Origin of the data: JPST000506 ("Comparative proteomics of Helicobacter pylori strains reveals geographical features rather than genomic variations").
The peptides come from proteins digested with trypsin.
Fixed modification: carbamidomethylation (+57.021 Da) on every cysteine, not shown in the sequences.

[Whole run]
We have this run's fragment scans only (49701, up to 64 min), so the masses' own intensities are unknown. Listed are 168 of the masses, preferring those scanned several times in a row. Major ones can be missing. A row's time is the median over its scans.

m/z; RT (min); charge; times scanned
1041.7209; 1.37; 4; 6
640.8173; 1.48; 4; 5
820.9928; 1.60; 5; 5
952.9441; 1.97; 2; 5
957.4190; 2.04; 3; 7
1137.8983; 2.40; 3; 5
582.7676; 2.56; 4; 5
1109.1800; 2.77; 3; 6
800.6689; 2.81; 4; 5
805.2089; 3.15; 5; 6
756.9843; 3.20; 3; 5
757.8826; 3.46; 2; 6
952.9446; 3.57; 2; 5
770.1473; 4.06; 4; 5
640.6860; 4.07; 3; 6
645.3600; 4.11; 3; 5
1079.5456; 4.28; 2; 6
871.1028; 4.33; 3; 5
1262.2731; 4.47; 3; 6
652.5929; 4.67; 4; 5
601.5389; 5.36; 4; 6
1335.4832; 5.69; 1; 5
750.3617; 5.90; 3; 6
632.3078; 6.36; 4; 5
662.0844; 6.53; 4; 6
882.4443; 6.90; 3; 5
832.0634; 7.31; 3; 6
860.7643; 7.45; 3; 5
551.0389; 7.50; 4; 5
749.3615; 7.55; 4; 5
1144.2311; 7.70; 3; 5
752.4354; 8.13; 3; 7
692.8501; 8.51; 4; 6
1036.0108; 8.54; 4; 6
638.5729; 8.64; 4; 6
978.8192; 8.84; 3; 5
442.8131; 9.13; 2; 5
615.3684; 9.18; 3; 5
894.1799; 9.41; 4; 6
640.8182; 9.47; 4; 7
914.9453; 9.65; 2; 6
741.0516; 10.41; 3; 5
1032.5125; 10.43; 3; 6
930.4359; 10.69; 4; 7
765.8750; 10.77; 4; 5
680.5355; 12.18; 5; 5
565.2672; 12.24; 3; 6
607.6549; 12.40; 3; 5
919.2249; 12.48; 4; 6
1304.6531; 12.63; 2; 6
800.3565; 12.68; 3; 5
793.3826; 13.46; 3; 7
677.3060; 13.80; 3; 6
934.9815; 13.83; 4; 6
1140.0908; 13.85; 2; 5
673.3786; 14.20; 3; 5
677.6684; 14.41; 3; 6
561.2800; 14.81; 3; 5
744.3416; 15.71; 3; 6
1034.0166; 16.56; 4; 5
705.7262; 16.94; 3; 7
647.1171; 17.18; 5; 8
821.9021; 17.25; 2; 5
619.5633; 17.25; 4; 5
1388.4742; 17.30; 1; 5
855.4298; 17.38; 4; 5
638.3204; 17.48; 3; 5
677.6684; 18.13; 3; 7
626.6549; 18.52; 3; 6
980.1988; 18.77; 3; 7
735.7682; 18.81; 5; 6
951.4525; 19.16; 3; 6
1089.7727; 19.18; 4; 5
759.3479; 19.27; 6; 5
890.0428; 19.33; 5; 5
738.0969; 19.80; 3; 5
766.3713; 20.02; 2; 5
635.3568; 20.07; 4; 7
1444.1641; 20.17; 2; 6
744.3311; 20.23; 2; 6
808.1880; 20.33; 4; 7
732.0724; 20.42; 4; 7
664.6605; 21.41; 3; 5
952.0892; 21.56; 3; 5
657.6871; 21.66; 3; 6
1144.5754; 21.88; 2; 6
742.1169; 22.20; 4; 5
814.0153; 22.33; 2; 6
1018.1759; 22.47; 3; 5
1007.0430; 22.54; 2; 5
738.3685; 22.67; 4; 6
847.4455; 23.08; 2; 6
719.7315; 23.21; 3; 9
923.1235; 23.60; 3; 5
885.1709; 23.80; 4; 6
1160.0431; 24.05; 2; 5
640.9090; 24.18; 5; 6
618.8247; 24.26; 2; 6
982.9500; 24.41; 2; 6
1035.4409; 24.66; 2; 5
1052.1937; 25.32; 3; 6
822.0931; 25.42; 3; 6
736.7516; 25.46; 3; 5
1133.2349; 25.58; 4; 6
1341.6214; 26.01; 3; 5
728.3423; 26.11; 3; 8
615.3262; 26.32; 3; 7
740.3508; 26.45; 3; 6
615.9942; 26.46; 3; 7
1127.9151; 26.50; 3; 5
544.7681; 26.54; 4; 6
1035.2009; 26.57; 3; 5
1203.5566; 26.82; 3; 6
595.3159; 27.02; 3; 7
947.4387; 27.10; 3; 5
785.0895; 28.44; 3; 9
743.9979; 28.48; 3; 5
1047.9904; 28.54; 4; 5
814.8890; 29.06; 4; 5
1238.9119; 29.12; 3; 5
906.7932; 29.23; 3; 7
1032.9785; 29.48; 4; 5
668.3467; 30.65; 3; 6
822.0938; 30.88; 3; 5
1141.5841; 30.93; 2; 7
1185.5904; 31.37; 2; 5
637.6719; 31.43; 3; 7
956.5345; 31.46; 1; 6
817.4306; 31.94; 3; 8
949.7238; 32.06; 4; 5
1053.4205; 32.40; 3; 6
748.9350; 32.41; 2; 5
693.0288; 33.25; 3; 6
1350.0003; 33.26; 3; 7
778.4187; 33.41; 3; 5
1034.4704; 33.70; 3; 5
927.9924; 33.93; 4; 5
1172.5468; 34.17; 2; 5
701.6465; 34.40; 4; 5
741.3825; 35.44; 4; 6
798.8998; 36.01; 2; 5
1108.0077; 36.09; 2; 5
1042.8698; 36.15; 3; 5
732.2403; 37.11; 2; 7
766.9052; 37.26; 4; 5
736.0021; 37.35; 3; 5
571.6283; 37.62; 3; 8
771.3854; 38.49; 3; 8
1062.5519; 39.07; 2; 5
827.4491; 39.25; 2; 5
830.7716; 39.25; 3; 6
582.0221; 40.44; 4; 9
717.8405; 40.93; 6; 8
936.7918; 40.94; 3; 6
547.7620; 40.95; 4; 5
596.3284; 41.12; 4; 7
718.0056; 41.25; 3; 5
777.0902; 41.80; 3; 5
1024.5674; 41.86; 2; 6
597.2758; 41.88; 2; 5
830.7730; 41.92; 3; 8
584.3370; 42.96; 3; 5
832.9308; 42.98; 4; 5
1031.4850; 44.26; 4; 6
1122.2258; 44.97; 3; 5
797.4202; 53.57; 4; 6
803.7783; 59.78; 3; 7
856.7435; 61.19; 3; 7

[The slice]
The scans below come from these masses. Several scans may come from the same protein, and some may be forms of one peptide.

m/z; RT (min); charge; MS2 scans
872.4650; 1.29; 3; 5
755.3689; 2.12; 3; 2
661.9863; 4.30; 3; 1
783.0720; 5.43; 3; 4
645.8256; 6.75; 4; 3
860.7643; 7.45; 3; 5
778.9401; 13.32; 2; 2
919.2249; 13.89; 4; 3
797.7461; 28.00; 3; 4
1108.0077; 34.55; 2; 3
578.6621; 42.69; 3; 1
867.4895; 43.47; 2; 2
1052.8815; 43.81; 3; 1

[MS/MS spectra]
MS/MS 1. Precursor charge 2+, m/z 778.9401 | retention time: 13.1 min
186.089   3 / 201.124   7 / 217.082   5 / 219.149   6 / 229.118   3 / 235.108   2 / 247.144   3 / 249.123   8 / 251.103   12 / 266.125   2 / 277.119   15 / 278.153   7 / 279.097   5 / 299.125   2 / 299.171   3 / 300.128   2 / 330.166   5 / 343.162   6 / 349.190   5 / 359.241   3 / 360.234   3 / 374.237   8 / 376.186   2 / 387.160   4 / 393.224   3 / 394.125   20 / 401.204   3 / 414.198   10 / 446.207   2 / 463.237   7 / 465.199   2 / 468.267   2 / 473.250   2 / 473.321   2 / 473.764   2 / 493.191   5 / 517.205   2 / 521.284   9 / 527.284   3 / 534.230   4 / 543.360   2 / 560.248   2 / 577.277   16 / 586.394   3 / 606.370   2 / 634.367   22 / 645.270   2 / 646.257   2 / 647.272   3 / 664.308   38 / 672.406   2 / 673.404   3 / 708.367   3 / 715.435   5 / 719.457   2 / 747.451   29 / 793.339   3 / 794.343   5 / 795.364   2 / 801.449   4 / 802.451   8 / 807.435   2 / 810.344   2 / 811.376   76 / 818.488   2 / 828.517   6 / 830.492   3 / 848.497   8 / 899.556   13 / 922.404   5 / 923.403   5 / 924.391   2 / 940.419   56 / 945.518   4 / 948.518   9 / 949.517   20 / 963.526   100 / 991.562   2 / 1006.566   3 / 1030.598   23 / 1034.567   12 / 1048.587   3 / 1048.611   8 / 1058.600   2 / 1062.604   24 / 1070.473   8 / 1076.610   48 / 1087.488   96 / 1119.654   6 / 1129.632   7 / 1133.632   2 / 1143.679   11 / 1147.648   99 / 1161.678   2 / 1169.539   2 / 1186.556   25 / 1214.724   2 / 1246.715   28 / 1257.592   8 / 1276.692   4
Fragment ions: y3 +NLK = 374.237, y5 +LV = 586.394, y6 +E = 715.435, y7 +L = 828.517, y8 +A = 899.556, y9 +M = 1030.598, y10 +L = 1143.679, y11 +A = 1214.724, b2 +DL = 229.118, b3 +N = 343.162, b4 +A = 414.198, b5 +L = 527.284, a2 = 201.124
Peptide matches: {"DLNALMALELVNLK": "90%"}
Apparently also in the isolation window: GVVHQLITDLAVFEFSNNAMK [z=3] - y2 = 278.153, y3 = 349.190, b4 = 393.224, b5 = 521.284, y5 = 577.277, b6 = 634.367, y6 = 664.308, b7 = 747.451, y7 = 811.376, b8 = 848.497, y8 = 940.419, b9 = 963.526, b10 = 1076.610, y9 = 1087.488, b11 = 1147.648, y10 = 1186.556, b12 = 1246.715, y11 = 1257.592

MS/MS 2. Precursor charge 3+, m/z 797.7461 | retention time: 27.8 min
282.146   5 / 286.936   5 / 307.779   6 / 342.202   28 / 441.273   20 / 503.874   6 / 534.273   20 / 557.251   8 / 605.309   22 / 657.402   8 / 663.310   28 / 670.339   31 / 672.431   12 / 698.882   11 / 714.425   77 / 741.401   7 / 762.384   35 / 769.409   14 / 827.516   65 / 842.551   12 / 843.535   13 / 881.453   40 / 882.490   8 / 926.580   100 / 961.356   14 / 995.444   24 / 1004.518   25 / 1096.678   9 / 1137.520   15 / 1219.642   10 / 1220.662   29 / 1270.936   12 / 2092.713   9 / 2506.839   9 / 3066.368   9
Fragment ions: no assignments
Peptide matches: none found

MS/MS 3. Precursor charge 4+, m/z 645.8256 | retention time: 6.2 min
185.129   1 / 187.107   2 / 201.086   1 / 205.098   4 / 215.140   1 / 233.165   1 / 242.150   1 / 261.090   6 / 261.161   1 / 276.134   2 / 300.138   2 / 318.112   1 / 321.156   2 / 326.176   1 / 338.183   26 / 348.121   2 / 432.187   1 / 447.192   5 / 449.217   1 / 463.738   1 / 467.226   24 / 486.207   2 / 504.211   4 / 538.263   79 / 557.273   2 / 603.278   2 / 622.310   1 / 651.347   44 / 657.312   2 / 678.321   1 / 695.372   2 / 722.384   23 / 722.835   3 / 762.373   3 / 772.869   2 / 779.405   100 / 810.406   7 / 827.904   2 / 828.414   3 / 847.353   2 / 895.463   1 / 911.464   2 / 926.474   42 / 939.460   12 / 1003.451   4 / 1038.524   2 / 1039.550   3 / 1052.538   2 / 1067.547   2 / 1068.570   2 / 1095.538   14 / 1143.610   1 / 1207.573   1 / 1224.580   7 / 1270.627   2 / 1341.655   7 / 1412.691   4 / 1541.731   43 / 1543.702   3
Fragment ions: y2 +YR = 338.183, y3 +E = 467.226, y4 +A = 538.263, y5 +L = 651.347, y5++ = 326.176, y6 +A = 722.384, y7 +G = 779.405, y8 +F = 926.474, y8++ = 463.738, y9 +I = 1039.550, y20++ = 1067.547, b2 +VS = 187.107, b4 +ME = 447.192, b5 +G = 504.211, b6 +V = 603.278, b8 +ED = 847.353, b9 +R = 1003.451, b12 +PGI = 1270.627, b13 +A = 1341.655, b14 +A = 1412.691, b15 +E = 1541.731, b16++ +I = 827.904, y2-NH3 = 321.156, y3-H2O = 449.217, y7-NH3 = 762.373, b3-H2O = 300.138, b5-H2O = 486.207, int. IA = 185.129, int. AE = 201.086, int. FG = 205.098, int. IF-CO = 233.165, int. GIA = 242.150, int. ME = 261.090, int. IF = 261.161, int. FGA = 276.134, int. MEG = 318.112, int. SME = 348.121
Peptide matches: {"VSMEGVEDRPGIAAEIFGALAEYR": "99%"}

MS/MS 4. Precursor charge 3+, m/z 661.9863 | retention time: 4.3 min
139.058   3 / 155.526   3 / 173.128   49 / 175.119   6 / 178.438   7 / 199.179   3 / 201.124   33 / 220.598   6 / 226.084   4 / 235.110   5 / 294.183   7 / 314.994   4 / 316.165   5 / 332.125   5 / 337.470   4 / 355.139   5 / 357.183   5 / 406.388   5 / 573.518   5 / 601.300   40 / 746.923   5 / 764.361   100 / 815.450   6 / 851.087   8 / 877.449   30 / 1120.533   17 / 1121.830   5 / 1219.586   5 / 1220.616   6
Fragment ions: y1 +R = 175.119, y6 = 764.361, y7 +L = 877.449, y9 +NE = 1120.533
Peptide matches: {"M[Oxidation]SLESATKNELENAFQR": "90%", "SLDDFSVVNEIYGSYFK at M+1": "5%"}
More than one sequence is compatible with the scan.

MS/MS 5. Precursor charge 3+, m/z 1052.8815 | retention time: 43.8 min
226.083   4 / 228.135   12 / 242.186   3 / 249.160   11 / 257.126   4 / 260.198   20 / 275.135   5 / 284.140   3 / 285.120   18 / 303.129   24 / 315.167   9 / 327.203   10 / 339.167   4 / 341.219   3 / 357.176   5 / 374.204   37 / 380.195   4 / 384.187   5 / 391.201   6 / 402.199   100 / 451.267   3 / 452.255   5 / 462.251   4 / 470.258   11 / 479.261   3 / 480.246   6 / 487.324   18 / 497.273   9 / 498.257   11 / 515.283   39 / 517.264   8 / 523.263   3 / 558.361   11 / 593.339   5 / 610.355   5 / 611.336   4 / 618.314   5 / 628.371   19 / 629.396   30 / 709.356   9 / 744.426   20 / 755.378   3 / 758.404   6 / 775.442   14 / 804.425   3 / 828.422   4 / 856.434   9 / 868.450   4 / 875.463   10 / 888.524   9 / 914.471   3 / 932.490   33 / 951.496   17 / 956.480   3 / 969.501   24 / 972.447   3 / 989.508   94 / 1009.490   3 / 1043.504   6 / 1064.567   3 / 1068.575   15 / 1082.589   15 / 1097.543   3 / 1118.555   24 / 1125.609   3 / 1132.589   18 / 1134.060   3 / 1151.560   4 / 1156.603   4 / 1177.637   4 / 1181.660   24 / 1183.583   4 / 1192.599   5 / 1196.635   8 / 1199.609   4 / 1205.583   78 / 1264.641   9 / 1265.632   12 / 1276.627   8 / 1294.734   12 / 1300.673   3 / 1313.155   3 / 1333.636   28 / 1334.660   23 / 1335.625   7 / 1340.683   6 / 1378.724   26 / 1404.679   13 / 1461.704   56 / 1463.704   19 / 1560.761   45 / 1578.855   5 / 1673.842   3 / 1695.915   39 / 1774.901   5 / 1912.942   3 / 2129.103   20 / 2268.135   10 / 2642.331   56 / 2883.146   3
Fragment ions: y2 +LK = 260.198, y4 +NI = 487.324, y5 +A = 558.361, y6 +A = 629.396, y7 +D = 744.426, y8 +M = 875.463, y9 +G = 932.490, y10 +G = 989.508, y11 +E = 1118.555, y12 +S = 1205.583, y13 +A = 1276.627, y14 +G = 1333.636, y15 +A = 1404.679, y16 +G = 1461.704, y17 +V = 1560.761, y18 +I = 1673.842, y19 +T = 1774.901, y20++ +H = 956.480, y26 = 2642.331, b3 +STN = 303.129, b4 +V = 402.199, b5 +I = 515.283, b6 +L = 628.371, b7 +F = 775.442, b8 +I = 888.524, b10 +DE = 1132.589, b15 = 1695.915, b25++ = 1264.641, y2-H2O = 242.186, y9-H2O = 914.471, y18-H2O++ = 828.422, y26-NH3++ = 1313.155, b3-H2O = 285.120, b4-H2O = 384.187, b5-H2O = 497.273, b5-NH3 = 498.257, b6-H2O = 610.355, b6-NH3 = 611.336, b7-NH3 = 758.404, b14-H2O = 1578.855, b16-NH3++ = 868.450, a3 = 275.135, a4 = 374.204, int. NI = 228.135, int. AAN = 257.126, int. TNV = 315.167, int. NVI = 327.203, int. NIL = 341.219, int. EIH = 380.195, int. HTIV = 451.267
Peptide matches: {"STNVILFIDEIHTIVGAGASEGGMDAANILK": "99%"}

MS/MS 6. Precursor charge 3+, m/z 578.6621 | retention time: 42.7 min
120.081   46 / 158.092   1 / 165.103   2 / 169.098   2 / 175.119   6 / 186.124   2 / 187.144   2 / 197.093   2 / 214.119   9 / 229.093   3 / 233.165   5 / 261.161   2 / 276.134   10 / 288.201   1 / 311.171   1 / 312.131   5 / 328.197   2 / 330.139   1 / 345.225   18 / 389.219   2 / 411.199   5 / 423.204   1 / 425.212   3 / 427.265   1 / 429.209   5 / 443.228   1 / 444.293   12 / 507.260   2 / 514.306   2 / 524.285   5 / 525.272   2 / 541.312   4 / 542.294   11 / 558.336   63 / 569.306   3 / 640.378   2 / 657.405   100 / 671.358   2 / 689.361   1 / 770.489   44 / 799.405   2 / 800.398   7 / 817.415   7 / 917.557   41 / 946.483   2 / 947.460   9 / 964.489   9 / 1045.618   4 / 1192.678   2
Fragment ions: y1 +R = 175.119, y2 +I = 288.201, y3 +G = 345.225, y4 +V = 444.293, y5 +N = 558.336, y6 +V = 657.405, y7 +L = 770.489, y8 +F = 917.557, y9 +Q = 1045.618, y10 +F = 1192.678, b2 +VN = 214.119, b4 +NT = 429.209, b5 +I = 542.294, b6 +F = 689.361, b7 +Q = 817.415, b8 +F = 964.489, y1-NH3 = 158.092, y3-NH3 = 328.197, y4-NH3 = 427.265, y5-NH3 = 541.312, y6-NH3 = 640.378, b2-NH3 = 197.093, b4-H2O = 411.199, b5-H2O = 524.285, b5-NH3 = 525.272, b6-H2O = 671.358, b7-H2O = 799.405, b7-NH3 = 800.398, b8-H2O = 946.483, b8-NH3 = 947.460, a2 = 186.124, int. NN = 229.093, int. IF-CO = 233.165, int. IF = 261.161, int. FQ = 276.134, int. NNT-H2O = 312.131, int. NNT = 330.139, int. IFQ = 389.219, int. FQF = 423.204, int. NNTI = 443.228, Imm-F = 120.081
Peptide matches: {"VNNTIFQFLVNVGIR": "99%"}

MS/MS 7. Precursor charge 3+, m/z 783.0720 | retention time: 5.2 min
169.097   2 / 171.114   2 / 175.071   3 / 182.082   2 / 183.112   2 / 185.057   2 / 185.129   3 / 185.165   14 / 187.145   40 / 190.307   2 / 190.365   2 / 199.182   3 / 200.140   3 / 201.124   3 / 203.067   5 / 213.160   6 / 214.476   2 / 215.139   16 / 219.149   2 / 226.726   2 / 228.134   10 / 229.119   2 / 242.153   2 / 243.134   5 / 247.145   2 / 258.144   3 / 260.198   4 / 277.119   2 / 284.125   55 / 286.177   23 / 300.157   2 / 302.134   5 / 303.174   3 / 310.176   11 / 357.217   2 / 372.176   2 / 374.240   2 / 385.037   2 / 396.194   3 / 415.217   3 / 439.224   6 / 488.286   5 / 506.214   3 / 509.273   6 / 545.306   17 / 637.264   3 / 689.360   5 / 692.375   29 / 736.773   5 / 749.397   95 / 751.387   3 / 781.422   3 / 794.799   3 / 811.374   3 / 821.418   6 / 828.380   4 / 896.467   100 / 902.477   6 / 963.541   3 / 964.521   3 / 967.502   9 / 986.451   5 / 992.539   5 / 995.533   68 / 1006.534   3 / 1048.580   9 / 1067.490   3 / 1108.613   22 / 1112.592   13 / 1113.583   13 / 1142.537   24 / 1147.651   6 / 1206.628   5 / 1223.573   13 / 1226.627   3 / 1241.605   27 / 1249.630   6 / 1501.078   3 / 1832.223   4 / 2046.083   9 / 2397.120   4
Fragment ions: y2 +YK = 310.176, y9 = 1112.592, y10 +H = 1249.630, y13++ +QAL = 781.422, y15++ +EL = 902.477, y17 +LE = 2046.083, b2 +DS = 203.067, b3 +V = 302.134, b4 +L = 415.217, y9-CH4SO = 1048.580, b2-H2O = 185.057, b3-H2O = 284.125, a2 = 175.071
Peptide matches: {"DSVLEELQALHPNM[Oxidation]LFALYK": "90%"}

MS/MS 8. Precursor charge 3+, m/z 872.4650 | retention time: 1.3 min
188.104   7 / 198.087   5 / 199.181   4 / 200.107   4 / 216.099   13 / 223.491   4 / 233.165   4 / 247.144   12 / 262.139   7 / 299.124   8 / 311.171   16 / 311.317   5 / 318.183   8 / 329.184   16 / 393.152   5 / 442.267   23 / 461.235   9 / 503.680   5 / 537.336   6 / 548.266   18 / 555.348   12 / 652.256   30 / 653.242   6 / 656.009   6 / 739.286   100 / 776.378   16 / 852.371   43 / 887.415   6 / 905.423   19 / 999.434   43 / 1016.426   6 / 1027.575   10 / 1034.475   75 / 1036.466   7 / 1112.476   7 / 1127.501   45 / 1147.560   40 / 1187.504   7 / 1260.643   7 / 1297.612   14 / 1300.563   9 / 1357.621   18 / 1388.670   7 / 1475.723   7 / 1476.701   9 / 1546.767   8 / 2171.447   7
Fragment ions: y2 +DK = 262.139, y7 = 776.378, y8 +E = 905.423, y9 +E = 1034.475, y10 +L = 1147.560, y11 +L = 1260.643, y13 +GA = 1388.670, y14 +S = 1475.723, y15 +A = 1546.767, b2 +NT = 216.099, b3 +I = 329.184, b4 +L = 442.267, b5 +I = 555.348, y8-H2O = 887.415, b2-H2O = 198.087, b3-H2O = 311.171, b5-H2O = 537.336, a2 = 188.104
Peptide matches: {"NTILILTSNVASGALLEENLSEADK": "99%"}

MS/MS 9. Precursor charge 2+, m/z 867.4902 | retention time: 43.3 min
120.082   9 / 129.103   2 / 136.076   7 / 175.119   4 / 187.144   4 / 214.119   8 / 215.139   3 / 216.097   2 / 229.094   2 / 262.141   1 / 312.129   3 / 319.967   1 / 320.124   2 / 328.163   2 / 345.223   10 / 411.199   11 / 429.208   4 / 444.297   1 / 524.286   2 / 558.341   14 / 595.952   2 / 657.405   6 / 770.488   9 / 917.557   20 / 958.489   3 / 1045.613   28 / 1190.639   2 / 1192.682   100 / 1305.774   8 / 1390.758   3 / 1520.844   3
Same neutral mass as scan 6, in a different charge state. The peaks in common include scan 6's y3, y4, y5, y6, y7, y8, y9 and y10.
Fragment ions: y1 +R = 175.119, y3 +GI = 345.223, y4 +V = 444.297, y5 +N = 558.341, y6 +V = 657.405, y7 +L = 770.488, y8 +F = 917.557, y9 +Q = 1045.613, y10 +F = 1192.682, y11 +I = 1305.774, y13 +NT = 1520.844, b2 +VN = 214.119, b3 +N = 328.163, b4 +T = 429.208, b4-H2O = 411.199, b5-H2O = 524.286, int. TI-CO = 187.144, int. TI = 215.139, int. NT = 216.097, int. NN = 229.094, Imm-F = 120.082
Peptide matches: {"VNNTIFQFLVNVGIR": "99%"}

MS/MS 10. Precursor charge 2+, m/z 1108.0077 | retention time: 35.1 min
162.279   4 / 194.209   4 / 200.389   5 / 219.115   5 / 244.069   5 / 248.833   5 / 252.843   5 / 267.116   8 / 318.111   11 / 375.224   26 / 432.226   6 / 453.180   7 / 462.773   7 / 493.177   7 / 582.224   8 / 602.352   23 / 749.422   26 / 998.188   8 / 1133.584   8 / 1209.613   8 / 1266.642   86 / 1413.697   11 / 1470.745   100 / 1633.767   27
Fragment ions: y3 +IDK = 375.224, y5 +NI = 602.352, y6 +F = 749.422, y10 = 1209.613, y11 +G = 1266.642, y12 +F = 1413.697, y13 +G = 1470.745, y14 +Y = 1633.767, b3 +ADM = 318.111, b5 +YT = 582.224
Peptide matches: {"ADMYTYGFGTDMLFNIIDK": "99%"}

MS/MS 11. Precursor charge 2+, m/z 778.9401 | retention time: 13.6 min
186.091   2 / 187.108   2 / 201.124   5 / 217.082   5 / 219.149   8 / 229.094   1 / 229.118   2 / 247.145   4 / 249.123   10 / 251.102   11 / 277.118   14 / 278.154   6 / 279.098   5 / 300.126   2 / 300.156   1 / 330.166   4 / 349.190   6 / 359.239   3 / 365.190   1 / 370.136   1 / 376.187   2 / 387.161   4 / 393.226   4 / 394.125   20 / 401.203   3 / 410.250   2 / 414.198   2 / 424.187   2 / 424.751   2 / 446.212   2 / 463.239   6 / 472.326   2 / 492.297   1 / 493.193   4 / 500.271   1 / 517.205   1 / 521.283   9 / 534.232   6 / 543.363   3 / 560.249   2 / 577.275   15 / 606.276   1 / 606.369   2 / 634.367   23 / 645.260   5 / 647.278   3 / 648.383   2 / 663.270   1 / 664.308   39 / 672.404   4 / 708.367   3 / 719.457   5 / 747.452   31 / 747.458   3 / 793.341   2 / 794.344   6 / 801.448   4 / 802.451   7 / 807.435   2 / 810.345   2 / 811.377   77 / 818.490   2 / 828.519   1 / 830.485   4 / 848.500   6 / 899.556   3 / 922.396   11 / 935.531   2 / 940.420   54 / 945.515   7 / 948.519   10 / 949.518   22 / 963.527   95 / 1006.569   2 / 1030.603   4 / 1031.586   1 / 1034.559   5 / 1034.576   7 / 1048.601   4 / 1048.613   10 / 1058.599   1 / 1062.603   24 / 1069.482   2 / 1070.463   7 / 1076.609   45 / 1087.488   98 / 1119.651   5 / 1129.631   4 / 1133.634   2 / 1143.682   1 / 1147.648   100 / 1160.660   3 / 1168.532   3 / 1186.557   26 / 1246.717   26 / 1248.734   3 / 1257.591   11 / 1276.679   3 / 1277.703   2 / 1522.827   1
The same precursor as scan 1. Recurring here: scan 1's b2, b4, y7, y8, y9 and y10.
Fragment ions: y7 = 828.519, y8 +A = 899.556, y9 +M = 1030.603, y10 +L = 1143.682, b2 +DL = 229.118, b4 +NA = 414.198, a2 = 201.124
Peptide matches: {"DLNALMALELVNLK": "90%"}
Apparently also in the isolation window: GVVHQLITDLAVFEFSNNAMK [z=3] - y2 = 278.154, y3 = 349.190, b4 = 393.226, b5 = 521.283, y5 = 577.275, b6 = 634.367, y6 = 664.308, b7 = 747.452, y7 = 811.377, b8 = 848.500, y8 = 940.420, b9 = 963.527, b10 = 1076.609, y9 = 1087.488, b11 = 1147.648, y10 = 1186.557, b12 = 1246.717, y11 = 1257.591, b14 = 1522.827

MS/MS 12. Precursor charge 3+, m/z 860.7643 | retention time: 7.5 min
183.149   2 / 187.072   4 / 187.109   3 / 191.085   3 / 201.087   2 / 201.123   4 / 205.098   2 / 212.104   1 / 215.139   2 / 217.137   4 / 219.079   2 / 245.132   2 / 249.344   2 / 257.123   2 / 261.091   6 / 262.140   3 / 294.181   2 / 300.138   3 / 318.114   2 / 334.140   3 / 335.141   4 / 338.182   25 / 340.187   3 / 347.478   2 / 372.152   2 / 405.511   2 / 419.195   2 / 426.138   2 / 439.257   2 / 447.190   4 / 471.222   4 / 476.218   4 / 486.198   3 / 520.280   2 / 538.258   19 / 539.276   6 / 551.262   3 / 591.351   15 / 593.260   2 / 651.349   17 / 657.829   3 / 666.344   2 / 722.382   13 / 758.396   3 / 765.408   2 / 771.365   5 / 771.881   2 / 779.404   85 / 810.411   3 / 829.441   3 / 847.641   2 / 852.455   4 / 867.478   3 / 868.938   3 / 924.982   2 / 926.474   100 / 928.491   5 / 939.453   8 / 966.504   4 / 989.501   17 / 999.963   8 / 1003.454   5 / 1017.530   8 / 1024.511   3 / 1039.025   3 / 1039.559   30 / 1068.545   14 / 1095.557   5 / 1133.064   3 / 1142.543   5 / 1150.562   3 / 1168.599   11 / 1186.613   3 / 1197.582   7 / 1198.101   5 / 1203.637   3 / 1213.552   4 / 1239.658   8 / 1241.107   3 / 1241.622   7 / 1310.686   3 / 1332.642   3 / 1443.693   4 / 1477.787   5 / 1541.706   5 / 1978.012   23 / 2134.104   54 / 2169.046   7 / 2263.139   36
Same neutral mass as scan 3, at another charge. The peaks in common include that scan's b15, y2, y4, y5, y6, y7, y8 and y9.
Fragment ions: y2 +YR = 338.182, y4 +AE = 538.258, y5 +L = 651.349, y6 +A = 722.382, y7 +G = 779.404, y8 +F = 926.474, y9 +I = 1039.559, y9++ = 520.280, y10 +E = 1168.599, y11 +A = 1239.658, y12 +A = 1310.686, y16++ = 867.478, y17++ +D = 924.982, y18 +E = 1978.012, y18++ = 989.501, y19++ +V = 1039.025, y20 +G = 2134.104, y21 +E = 2263.139, y22++ +M = 1197.582, y23++ +S = 1241.107, b2 +VS = 187.109, b4 +ME = 447.190, b9 = 1003.454, b15 = 1541.706, b15++ = 771.365, b3-H2O = 300.138, b5-H2O = 486.198, a4 = 419.195, int. EG = 187.072, int. SM-CO = 191.085, int. AE = 201.087, int. FG = 205.098, int. SM = 219.079, int. ME = 261.091, int. MEG = 318.114
Peptide matches: {"VSMEGVEDRPGIAAEIFGALAEYR": "99%"}

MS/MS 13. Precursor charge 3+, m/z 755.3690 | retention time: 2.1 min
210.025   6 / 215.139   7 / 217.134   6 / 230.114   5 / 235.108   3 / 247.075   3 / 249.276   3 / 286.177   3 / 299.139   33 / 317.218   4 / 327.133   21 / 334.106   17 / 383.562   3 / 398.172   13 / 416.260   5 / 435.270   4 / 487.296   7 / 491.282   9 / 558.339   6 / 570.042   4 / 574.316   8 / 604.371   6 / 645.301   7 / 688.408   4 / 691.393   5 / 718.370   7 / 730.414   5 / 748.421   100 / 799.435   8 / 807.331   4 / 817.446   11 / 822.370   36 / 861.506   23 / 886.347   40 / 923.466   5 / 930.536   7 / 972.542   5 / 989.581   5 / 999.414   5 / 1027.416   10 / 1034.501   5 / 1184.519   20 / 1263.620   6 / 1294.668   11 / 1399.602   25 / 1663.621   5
Fragment ions: y3 +AVK = 317.218, y5 +SS = 491.282, y6 +L = 604.371, y7 +S = 691.393, y8 +G = 748.421, y9 +L = 861.506, y10 +Q = 989.581, b2 +YY = 327.133, b3 +A = 398.172, b6 +FFD = 807.331, b8 +YG = 1027.416, y8-H2O = 730.414, y10-NH3 = 972.542, a2 = 299.139, int. TQ = 230.114, int. YA = 235.108
Peptide matches: {"YYAFFDYGFTQLGSLSSAVK": "99%"}

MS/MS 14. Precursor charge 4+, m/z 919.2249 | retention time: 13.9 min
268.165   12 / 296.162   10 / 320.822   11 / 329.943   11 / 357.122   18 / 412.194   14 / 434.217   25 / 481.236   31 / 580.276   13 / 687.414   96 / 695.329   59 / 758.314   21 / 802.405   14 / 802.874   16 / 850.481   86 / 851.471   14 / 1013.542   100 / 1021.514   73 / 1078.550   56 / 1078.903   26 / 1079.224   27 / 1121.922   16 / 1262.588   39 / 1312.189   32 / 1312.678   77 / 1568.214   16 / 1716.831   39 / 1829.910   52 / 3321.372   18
Fragment ions: y3 +MQR = 434.217, y11++ = 695.329, y14 +LVD = 1716.831, y15 +L = 1829.910, y22++ = 1312.189, y26+++ = 1021.514, b3-H2O = 296.162, b5-H2O = 481.236
Peptide matches: {"ELAQGITSNHPEVELIILLVDERPEEVTDMQR": "60%"}

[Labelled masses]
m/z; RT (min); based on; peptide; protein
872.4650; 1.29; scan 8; NTILILTSNVASGALLEENLSEADK; a variant or close relative of clpB
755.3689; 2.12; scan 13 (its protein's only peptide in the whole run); YYAFFDYGFTQLGSLSSAVK; hopG (rests on one peptide)
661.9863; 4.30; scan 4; M[Oxidation]SLESATKNELENAFQR; a variant or close relative of ATP-dependent metallopeptidase FtsH/Yme1/Tma family protein (A0A7K1NZ14)
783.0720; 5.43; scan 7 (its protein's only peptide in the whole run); DSVLEELQALHPNM[Oxidation]LFALYK; Restriction endonuclease (A0AB36KDR6) (rests on one peptide)
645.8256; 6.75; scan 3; VSMEGVEDRPGIAAEIFGALAEYR; lysC
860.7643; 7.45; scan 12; VSMEGVEDRPGIAAEIFGALAEYR; lysC
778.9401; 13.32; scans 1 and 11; DLNALMALELVNLK; a variant or close relative of Anaphase-promoting protein (A0A7K1NZI2)
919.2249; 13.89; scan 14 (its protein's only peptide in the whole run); ELAQGITSNHPEVELIILLVDERPEEVTDMQR (uncertain); rho, if the peptide is right (rests on one peptide)
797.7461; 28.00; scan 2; unlabelled; -
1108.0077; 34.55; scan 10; ADMYTYGFGTDMLFNIIDK; Outer membrane protein (A0A3N5D0Z8)
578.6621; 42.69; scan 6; VNNTIFQFLVNVGIR; a variant or close relative of Outer membrane protein (A0A3N5D0Z8)
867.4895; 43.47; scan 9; VNNTIFQFLVNVGIR; a variant or close relative of Outer membrane protein (A0A3N5D0Z8)
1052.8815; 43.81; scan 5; STNVILFIDEIHTIVGAGASEGGMDAANILK; a variant or close relative of clpB

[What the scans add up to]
- Scans 5 and 8: 2 peptides of Chaperone protein ClpB (clpB, P71404) or of its close relatives.
- Scans 6, 9 and 10: 2 peptides of Outer membrane protein (EGW01_03460, A0A3N5D0Z8) or of its close relatives.